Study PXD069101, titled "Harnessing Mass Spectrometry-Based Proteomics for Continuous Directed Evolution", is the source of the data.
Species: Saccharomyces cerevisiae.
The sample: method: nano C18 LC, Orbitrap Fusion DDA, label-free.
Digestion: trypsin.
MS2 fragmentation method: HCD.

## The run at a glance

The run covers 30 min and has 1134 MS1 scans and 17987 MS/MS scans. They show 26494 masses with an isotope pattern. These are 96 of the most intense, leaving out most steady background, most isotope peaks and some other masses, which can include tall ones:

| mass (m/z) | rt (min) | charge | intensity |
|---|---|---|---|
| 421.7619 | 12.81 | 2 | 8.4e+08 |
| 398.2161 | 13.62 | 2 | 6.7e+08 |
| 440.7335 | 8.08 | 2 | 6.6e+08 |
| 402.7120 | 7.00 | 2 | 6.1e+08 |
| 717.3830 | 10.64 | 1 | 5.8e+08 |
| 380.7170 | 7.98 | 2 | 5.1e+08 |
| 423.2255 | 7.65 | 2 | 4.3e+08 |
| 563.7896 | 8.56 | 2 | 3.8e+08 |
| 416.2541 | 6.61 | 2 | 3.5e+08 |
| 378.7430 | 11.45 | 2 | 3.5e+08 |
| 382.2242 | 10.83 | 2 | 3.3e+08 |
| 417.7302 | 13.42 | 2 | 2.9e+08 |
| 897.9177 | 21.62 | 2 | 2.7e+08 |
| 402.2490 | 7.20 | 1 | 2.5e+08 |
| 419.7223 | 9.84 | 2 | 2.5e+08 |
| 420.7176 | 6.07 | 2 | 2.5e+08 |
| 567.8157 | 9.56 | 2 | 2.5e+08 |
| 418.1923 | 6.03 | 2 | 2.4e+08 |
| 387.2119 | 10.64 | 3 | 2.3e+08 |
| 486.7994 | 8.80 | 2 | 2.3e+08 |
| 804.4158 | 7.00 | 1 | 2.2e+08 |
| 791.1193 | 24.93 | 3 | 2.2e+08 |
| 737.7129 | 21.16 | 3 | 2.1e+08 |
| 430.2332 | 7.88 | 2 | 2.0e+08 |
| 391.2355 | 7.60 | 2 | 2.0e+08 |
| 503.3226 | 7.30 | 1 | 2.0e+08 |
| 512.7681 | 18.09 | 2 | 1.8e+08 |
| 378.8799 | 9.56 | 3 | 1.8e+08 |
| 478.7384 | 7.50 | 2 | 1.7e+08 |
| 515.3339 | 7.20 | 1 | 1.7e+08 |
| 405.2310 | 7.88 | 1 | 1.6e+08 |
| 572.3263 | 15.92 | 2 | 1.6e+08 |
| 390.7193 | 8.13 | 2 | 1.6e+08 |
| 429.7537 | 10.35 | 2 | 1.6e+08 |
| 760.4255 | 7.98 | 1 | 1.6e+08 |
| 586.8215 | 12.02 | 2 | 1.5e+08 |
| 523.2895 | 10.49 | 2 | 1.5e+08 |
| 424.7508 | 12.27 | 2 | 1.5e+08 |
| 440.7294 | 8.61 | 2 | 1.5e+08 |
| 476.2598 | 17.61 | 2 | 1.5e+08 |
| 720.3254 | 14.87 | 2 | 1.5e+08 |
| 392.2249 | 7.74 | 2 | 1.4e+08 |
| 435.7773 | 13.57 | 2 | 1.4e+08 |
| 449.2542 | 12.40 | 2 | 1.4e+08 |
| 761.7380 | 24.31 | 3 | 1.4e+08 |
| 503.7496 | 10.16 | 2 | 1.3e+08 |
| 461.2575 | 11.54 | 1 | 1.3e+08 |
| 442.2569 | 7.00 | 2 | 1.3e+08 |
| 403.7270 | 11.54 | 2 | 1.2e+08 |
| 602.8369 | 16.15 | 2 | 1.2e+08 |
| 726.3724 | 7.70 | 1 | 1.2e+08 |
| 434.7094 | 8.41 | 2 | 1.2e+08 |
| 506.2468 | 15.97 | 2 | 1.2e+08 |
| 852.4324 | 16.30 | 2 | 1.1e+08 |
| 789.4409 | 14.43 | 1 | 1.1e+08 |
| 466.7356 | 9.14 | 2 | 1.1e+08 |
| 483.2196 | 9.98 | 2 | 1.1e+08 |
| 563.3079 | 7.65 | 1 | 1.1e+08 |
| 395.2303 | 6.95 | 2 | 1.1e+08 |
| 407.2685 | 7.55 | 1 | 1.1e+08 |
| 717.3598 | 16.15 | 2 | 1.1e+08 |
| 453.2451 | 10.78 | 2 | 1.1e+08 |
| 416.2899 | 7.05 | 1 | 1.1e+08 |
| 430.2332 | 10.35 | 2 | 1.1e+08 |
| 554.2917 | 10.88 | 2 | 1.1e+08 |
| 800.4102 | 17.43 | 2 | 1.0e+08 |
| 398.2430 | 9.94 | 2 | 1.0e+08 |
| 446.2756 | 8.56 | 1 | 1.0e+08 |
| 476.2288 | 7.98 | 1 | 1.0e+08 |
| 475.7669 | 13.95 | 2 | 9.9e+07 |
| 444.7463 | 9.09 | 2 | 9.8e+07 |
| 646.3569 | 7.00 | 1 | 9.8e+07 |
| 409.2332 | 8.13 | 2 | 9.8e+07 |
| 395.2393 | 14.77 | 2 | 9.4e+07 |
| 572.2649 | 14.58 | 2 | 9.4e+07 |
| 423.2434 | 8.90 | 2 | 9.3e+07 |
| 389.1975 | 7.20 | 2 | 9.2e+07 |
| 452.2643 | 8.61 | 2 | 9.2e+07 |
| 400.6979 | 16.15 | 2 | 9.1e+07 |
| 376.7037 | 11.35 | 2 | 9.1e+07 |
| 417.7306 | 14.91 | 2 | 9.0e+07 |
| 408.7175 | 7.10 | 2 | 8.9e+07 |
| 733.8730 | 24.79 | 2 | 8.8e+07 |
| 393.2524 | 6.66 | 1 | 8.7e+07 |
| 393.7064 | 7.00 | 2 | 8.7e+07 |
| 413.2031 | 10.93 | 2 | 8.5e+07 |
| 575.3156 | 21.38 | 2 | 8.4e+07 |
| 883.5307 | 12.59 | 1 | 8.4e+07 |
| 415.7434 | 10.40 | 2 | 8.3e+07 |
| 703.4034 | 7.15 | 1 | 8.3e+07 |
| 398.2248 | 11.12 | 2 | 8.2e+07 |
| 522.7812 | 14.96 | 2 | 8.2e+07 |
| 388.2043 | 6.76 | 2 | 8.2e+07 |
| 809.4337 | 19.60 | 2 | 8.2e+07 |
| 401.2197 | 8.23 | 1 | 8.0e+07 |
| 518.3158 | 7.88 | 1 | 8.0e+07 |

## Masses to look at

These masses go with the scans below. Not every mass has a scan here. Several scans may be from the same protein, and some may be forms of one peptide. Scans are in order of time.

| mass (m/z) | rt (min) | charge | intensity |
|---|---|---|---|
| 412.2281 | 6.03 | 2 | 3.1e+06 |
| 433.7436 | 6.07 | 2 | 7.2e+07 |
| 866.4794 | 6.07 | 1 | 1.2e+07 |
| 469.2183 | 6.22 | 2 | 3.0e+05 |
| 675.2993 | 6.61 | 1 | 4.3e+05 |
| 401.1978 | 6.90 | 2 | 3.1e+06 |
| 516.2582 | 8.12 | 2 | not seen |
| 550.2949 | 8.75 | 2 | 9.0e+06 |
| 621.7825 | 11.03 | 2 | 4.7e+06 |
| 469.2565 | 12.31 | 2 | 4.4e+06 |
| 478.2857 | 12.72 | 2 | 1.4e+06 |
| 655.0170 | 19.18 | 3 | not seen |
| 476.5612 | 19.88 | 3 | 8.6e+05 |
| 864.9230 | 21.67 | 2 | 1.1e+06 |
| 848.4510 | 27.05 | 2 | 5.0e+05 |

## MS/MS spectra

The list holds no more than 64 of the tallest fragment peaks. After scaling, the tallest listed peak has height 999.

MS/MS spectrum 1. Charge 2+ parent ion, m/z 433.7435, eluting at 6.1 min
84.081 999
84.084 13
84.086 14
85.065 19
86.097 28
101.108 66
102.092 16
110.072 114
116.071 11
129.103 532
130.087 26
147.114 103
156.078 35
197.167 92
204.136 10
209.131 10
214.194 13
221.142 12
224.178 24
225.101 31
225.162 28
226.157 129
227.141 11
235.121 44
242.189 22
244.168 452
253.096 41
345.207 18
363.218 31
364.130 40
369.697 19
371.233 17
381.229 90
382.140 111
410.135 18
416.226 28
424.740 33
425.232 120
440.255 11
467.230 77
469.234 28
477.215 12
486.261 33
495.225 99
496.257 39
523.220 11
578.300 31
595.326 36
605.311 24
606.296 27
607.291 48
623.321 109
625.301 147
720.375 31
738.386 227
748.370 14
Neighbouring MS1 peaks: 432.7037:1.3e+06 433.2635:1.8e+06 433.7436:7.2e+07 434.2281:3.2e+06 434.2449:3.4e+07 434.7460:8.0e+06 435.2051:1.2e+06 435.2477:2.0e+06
Marked peaks: 147.114 [y1+] | 244.168 [y2+] | 381.229 [y3+] | 496.257 [y4+] | 625.301 [y5+] | 738.386 [y6+] | 369.697 [y6++] | 242.189 [b2+] | 371.233 [b3+] | 486.261 [b4+] | 623.321 [b5+] | 720.375 [b6+] | 129.103 [y1-H2O+] | 130.087 [y1-NH3+] | 226.157 [y2-H2O+] | 227.141 [y2-NH3+] | 363.218 [y3-H2O+] | 607.291 [y5-H2O+] | 224.178 [b2-H2O+] | 225.162 [b2-NH3+] | 469.234 [b4-NH3+] | 235.121 [b4-NH3++] | 605.311 [b5-H2O+] | 606.296 [b5-NH3+] | 101.108 [a1+] | 214.194 [a2+] | 595.326 [a5+] | 424.740 [precursor-H2O++] | 425.232 [precursor-NH3++] | 225.101 [internal-DH-CO] | 253.096 [internal-DH] | 364.130 [internal-EDH-H2O] | 382.140 [internal-EDH] | 495.225 [internal-LEDH] | 84.081 [imm. K-NH3] | 86.097 [imm. L/I] | 110.072 [imm. H]
What it could be: {"KLEDHPK": "secure"}
Protein: Elongation factor 1-alpha (TEF1, P02994)

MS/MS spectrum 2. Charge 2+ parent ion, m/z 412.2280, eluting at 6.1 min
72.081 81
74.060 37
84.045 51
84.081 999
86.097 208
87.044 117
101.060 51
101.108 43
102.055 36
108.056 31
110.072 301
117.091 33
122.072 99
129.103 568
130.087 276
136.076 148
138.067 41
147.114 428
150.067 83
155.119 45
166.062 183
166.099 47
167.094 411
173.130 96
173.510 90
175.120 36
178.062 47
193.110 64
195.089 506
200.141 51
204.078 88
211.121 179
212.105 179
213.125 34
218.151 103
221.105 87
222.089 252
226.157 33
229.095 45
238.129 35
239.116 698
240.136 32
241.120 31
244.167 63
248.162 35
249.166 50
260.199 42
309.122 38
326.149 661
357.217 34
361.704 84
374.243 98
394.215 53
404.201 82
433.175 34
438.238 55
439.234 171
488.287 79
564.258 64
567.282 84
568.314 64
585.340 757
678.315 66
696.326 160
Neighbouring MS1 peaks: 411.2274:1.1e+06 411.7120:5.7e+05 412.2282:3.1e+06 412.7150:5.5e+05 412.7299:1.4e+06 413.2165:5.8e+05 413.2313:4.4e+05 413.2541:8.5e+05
Marked peaks: 147.114 [y1+] | 260.199 [y2+] | 374.243 [y3+] | 488.287 [y4+] | 585.340 [y5+] | 361.704 [y6++] | 239.116 [b2+] | 564.258 [b5+] | 129.103 [y1-H2O+] | 130.087 [y1-NH3+] | 357.217 [y3-NH3+] | 568.314 [y5-NH3+] | 221.105 [b2-H2O+] | 74.060 [a1+] | 211.121 [a2+] | 326.149 [internal-PNN] | 439.234 [internal-PNNI] | 84.081 [imm. K-NH3] | 86.097 [imm. L/I] | 101.108 [imm. K] | 110.072 [imm. H]
What it could be: {"THPNNIK": "secure"}
Protein: ATP synthase subunit gamma, mitochondrial (ATP3, P38077)
Looks chimeric with: KEEGYAK (2+, m/z 412.71): 218.151 [y2+] | 438.238 [y4+] | 567.282 [y5+] | 678.315 [b6+] | 696.326 [y6+]

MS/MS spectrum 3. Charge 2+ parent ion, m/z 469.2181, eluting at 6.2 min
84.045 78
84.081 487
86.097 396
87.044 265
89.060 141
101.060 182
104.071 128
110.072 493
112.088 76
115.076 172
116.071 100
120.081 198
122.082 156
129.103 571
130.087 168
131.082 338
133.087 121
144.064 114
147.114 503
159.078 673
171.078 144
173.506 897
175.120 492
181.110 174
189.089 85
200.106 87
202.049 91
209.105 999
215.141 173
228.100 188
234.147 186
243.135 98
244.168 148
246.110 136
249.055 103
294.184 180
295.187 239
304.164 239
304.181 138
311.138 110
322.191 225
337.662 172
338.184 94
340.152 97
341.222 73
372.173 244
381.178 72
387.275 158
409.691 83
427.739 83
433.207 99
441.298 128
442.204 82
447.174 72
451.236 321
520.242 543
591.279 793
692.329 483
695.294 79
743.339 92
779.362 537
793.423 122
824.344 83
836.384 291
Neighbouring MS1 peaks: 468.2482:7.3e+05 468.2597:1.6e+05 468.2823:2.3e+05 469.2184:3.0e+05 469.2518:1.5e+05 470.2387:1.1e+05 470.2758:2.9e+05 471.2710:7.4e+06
Marked peaks: 175.120 [y1+] | 304.164 [y2+] | 433.207 [y3+] | 520.242 [y4+] | 591.279 [y5+] | 692.329 [y6+] | 779.362 [y7+] | 836.384 [y8+] | 159.078 [b2+] | 246.110 [b3+] | 337.662 [y6-H2O++] | 381.178 [y7-H2O++] | 409.691 [y8-H2O++] | 228.100 [b3-H2O+] | 131.082 [a2+] | 84.045 [imm. E-H2O] | 112.088 [imm. R-NH3]
What it could be: {"TGSTASEER": "secure"}
Protein: Maintenance of telomere capping protein 1 (MTC1, P47018)

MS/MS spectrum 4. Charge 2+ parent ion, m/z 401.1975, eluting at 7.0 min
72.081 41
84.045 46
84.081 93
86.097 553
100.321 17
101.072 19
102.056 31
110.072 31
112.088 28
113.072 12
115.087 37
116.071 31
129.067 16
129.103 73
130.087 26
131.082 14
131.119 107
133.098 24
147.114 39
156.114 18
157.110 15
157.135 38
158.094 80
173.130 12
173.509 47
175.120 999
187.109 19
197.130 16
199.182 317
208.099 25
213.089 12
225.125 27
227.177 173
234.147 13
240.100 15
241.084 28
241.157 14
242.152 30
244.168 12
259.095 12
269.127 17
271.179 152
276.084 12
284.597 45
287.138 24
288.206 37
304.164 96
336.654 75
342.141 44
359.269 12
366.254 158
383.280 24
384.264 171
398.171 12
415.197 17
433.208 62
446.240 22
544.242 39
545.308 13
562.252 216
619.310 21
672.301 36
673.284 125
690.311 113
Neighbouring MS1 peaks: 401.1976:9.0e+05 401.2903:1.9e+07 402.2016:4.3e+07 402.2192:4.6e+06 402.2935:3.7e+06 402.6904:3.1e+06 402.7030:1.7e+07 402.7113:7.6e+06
Marked peaks: 147.114 [y1+] | 234.147 [y2+] | 544.242 [y4+] | 129.103 [y1-H2O+] | 130.087 [y1-NH3+] | 131.082 [a2+] | 72.081 [imm. V] | 84.081 [imm. K-NH3]
What it could be: {"SAVYM[Oxidation]SK": "outside chance"}
Protein: Pantothenate transporter FEN2 (FEN2, P25621), if the peptide is right

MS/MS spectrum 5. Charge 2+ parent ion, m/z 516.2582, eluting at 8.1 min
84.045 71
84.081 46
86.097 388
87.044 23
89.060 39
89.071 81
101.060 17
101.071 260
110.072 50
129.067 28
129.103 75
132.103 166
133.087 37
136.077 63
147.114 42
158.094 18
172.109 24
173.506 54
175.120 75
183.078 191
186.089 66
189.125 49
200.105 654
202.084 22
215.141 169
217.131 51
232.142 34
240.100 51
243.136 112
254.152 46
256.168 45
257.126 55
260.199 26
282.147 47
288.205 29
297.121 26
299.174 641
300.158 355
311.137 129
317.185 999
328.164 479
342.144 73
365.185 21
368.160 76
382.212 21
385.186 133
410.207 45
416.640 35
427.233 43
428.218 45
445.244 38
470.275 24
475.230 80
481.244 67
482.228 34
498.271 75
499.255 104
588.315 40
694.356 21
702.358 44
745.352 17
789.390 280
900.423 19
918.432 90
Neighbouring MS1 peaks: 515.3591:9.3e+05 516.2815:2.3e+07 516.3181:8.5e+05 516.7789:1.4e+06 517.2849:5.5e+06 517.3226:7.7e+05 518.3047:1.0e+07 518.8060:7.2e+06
Marked peaks: 175.120 [y1+] | 232.142 [y2+] | 475.230 [y4+] | 588.315 [y5+] | 702.358 [y6+] | 789.390 [y7+] | 918.432 [y8+] | 243.136 [b2+] | 158.094 [y1-NH3+] | 900.423 [y8-H2O+] | 215.141 [a2+] | 84.045 [imm. E-H2O] | 86.097 [imm. L/I]
What it could be: {"IESNINEGR": "probable"}
Protein: Phospho-2-dehydro-3-deoxyheptonate aldolase, phenylalanine-inhibited (ARO3, P14843)

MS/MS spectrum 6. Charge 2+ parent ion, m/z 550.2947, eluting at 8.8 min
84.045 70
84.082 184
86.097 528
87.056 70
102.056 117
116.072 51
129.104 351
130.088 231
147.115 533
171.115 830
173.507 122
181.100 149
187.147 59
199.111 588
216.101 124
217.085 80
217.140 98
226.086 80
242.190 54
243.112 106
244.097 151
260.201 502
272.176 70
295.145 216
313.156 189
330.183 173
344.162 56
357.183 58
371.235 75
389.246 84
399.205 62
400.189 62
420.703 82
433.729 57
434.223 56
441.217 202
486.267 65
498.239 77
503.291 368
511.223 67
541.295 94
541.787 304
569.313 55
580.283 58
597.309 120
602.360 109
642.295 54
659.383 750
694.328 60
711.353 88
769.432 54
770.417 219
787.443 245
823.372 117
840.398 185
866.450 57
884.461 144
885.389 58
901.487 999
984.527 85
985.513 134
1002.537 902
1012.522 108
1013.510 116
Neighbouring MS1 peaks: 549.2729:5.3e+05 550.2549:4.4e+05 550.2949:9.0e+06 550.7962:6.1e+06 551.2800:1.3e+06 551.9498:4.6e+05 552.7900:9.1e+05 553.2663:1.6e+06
Marked peaks: 147.115 [y1+] | 260.201 [y2+] | 389.246 [y3+] | 503.291 [y4+] | 602.360 [y5+] | 659.383 [y6+] | 787.443 [y7+] | 901.487 [y8+] | 1002.537 [y9+] | 199.111 [b2+] | 313.156 [b3+] | 441.217 [b4+] | 498.239 [b5+] | 597.309 [b6+] | 711.353 [b7+] | 840.398 [b8+] | 129.104 [y1-H2O+] | 130.088 [y1-NH3+] | 242.190 [y2-H2O+] | 371.235 [y3-H2O+] | 486.267 [y4-NH3+] | 769.432 [y7-H2O+] | 770.417 [y7-NH3+] | 884.461 [y8-NH3+] | 984.527 [y9-H2O+] | 985.513 [y9-NH3+] | 181.100 [b2-H2O+] | 295.145 [b3-H2O+] | 580.283 [b6-NH3+] | 694.328 [b7-NH3+] | 823.372 [b8-NH3+] | 171.115 [a2+] | 569.313 [a6+] | 541.295 [precursor-H2O++] | 541.787 [precursor-NH3++] | 216.101 [internal-TN] | 226.086 [internal-NE-H2O] | 243.112 [internal-NQ] | 244.097 [internal-NE] | 344.162 [internal-TNQ] | 357.183 [internal-NEL] | 399.205 [internal-NQGV] | 400.189 [internal-GVNE] | 84.045 [imm. E-H2O] | 84.082 [imm. K-NH3] | 86.097 [imm. L/I] | 87.056 [imm. N] | 102.056 [imm. E]
What it could be: {"PTNQGVNELK": "probable"}
Protein: Large ribosomal subunit protein eL15A (RPL15A, P05748) (or a close relative)

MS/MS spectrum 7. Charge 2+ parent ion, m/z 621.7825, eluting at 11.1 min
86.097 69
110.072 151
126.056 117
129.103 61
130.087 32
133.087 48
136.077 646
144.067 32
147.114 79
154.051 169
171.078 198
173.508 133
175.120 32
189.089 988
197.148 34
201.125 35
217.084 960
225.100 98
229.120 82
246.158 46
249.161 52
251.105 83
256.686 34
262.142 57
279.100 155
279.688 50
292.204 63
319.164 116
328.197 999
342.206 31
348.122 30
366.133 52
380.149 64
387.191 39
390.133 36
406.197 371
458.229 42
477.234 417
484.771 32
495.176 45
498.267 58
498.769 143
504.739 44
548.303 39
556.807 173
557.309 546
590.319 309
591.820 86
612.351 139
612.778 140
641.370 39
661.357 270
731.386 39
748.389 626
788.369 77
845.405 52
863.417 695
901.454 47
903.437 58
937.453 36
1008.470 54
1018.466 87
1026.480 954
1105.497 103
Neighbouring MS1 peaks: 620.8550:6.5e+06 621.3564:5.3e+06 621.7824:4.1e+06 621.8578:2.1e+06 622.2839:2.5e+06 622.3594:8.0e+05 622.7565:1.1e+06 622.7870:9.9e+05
Marked peaks: 147.114 [y1+] | 262.142 [y2+] | 319.164 [y3+] | 406.197 [y4+] | 477.234 [y5+] | 590.319 [y6+] | 661.357 [y7+] | 748.389 [y8+] | 863.417 [y9+] | 1026.480 [y10+] | 217.084 [b2+] | 380.149 [b3+] | 495.176 [b4+] | 129.103 [y1-H2O+] | 130.087 [y1-NH3+] | 845.405 [y9-H2O+] | 1008.470 [y10-H2O+] | 504.739 [y10-H2O++] | 189.089 [a2+] | 612.778 [precursor-H2O++] | 251.105 [internal-YD-CO] | 279.100 [internal-YD] | 348.122 [internal-YDS-H2O] | 366.133 [internal-YDS] | 387.191 [internal-DSAL] | 86.097 [imm. L/I] | 136.077 [imm. Y]
What it could be: {"SEYDSALASGDK": "secure"}
Protein: Thioredoxin-2 (TRX2, P22803)

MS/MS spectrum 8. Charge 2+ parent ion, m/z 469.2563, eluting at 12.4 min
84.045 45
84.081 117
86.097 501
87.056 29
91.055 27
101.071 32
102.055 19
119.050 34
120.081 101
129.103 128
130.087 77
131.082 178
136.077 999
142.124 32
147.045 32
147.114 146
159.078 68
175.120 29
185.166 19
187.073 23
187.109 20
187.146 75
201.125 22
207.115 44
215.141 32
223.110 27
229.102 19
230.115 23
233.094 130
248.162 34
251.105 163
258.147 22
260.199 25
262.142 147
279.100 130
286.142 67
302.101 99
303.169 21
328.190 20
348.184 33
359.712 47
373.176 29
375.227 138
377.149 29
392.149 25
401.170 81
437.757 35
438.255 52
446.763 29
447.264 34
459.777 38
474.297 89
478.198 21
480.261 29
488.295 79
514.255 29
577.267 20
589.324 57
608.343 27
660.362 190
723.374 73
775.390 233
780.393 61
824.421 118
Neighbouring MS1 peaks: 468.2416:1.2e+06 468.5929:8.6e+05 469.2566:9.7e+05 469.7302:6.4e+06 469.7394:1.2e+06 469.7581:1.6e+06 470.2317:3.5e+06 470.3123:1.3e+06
Marked peaks: 147.114 [y1+] | 248.162 [y2+] | 608.343 [y5+] | 723.374 [y6+] | 824.421 [y7+] | 215.141 [b2+] | 129.103 [y1-H2O+] | 130.087 [y1-NH3+] | 187.146 [a2+] | 377.149 [internal-DFN] | 478.198 [internal-TDFN] | 84.081 [imm. K-NH3] | 86.097 [imm. L/I] | 87.056 [imm. N] | 120.081 [imm. F]
What it could be: {"ITDFNVTK": "secure"}
Protein: Phenylalanine--tRNA ligase alpha subunit (FRS2, P15625)

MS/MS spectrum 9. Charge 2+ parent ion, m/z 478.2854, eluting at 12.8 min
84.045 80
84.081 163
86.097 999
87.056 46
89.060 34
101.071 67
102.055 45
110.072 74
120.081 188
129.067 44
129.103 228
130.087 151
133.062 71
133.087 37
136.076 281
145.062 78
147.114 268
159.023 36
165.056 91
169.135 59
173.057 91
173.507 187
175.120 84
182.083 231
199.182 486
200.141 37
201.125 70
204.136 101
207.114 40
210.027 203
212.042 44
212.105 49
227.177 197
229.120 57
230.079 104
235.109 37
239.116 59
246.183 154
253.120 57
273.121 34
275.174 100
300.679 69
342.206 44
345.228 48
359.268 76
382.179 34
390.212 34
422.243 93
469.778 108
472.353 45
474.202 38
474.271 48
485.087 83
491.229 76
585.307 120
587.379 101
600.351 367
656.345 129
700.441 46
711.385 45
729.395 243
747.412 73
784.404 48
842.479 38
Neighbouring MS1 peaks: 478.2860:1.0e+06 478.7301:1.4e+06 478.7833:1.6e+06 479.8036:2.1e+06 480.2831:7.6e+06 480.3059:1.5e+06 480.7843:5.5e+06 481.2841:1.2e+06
Marked peaks: 175.120 [y1+] | 390.212 [y3+] | 600.351 [y5+] | 300.679 [y5++] | 729.395 [y6+] | 842.479 [y7+] | 227.177 [b2+] | 711.385 [y6-H2O+] | 199.182 [a2+] | 84.045 [imm. E-H2O] | 86.097 [imm. L/I] | 101.071 [imm. Q] | 102.055 [imm. E]
What it could be: {"IIEPLQSR": "secure"}
Protein: Replication factor C subunit 4 (RFC4, P40339)

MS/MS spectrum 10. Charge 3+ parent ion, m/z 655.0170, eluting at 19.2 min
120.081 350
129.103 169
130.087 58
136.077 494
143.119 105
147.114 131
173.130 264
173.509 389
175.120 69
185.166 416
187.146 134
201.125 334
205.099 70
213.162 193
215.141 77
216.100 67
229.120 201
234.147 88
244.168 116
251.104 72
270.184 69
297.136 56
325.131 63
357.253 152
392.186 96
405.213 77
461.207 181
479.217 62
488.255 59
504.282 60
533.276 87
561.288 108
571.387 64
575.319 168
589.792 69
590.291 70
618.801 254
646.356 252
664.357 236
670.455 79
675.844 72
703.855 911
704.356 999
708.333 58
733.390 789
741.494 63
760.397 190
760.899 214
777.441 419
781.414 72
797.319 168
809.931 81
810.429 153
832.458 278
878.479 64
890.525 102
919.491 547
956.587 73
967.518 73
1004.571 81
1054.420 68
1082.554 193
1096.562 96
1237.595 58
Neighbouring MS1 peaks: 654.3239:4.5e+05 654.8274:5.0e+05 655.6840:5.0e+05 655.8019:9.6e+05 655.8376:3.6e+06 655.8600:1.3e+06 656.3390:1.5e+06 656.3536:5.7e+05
Marked peaks: 147.114 [y1+] | 357.253 [y3+] | 571.387 [y5+] | 670.455 [y6+] | 741.494 [y7+] | 956.587 [y9+] | 797.319 [b6+] | 129.103 [y1-H2O+] | 130.087 [y1-NH3+] | 136.077 [imm. Y]
What it could be: {"KYETDC[Carbamidomethyl]PLNTAVITPLK": "probable"}
Protein: Eukaryotic translation initiation factor 3 subunit I (TIF34, P40217)

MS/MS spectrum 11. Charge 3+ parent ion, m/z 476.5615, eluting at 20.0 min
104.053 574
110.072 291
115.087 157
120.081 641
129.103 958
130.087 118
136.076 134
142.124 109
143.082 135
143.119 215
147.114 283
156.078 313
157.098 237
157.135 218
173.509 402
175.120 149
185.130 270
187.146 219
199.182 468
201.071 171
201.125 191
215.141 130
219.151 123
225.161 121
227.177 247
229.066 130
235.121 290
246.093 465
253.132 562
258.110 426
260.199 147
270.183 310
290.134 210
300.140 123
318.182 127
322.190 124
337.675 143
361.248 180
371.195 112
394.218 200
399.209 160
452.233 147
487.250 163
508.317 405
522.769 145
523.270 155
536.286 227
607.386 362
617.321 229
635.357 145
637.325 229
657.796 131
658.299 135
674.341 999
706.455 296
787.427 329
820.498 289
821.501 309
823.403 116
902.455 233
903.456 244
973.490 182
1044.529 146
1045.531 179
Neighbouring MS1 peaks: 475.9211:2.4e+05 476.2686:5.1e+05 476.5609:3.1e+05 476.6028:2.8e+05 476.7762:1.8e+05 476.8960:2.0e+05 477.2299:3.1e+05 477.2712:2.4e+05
Marked peaks: 156.078 [y1+] | 253.132 [y2+] | 657.796 [y11++] | 215.141 [b2+] | 235.121 [y2-H2O+] | 658.299 [y5-H2O+] | 187.146 [a2+] | 110.072 [imm. H] | 120.081 [imm. F]
What it could be: {"LTDDGHLEFFPH": "uncertain"}
Protein: Eukaryotic translation initiation factor 4E (CDC33, P07260), if the peptide is right

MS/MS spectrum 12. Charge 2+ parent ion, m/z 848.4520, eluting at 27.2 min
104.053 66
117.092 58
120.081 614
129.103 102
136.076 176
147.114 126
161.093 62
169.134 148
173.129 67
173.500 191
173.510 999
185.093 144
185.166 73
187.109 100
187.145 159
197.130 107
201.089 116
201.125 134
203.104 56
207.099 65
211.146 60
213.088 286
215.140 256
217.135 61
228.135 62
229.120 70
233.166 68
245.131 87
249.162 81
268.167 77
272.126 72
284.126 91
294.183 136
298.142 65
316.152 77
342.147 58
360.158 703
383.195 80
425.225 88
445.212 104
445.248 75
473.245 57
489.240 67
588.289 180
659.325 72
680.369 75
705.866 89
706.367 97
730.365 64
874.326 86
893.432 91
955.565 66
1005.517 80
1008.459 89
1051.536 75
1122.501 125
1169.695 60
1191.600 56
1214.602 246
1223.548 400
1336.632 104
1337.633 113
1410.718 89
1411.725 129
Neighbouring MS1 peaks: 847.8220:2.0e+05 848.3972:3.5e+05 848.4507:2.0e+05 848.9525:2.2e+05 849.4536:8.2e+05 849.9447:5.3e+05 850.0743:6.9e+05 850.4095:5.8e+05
Marked peaks: 147.114 [y1+] | 680.369 [y6+] | 1051.536 [y9+] | 1214.602 [y10+] | 1410.718 [y12+] | 705.866 [y12++] | 215.140 [b2+] | 129.103 [y1-H2O+] | 201.125 [y2-NH3+] | 197.130 [b2-H2O+] | 268.167 [b3-H2O+] | 187.145 [a2+] | 136.076 [imm. Y] | 706.367 [y12++ 13C] | 1411.725 [y12+ 13C]
What it could be: {"TLAPVYEELGELYAK": "probable"}
Protein: Protein disulfide isomerase MPD2 (MPD2, Q99316)

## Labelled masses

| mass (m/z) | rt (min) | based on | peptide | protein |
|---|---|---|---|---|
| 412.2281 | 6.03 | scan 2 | THPNNIK | ATP3 |
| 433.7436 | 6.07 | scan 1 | KLEDHPK | TEF1 |
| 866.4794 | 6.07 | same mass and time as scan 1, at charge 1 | KLEDHPK | TEF1 |
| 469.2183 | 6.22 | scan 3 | TGSTASEER | MTC1 |
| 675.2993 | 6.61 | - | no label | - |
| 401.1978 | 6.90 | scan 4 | SAVYM[Oxidation]SK (only a guess) | FEN2, if the peptide is right |
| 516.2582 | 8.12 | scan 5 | IESNINEGR | ARO3 |
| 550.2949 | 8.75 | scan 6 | PTNQGVNELK | RPL15A (or a close relative) |
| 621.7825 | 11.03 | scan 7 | SEYDSALASGDK | TRX2 |
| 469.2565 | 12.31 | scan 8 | ITDFNVTK | FRS2 |
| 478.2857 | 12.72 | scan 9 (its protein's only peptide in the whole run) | IIEPLQSR | RFC4 (rests on one peptide) |
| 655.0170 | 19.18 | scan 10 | KYETDC[Carbamidomethyl]PLNTAVITPLK | TIF34 |
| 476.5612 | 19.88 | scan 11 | LTDDGHLEFFPH (only a guess) | CDC33, if the peptide is right |
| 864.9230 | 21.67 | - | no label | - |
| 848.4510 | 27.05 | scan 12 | TLAPVYEELGELYAK | MPD2 |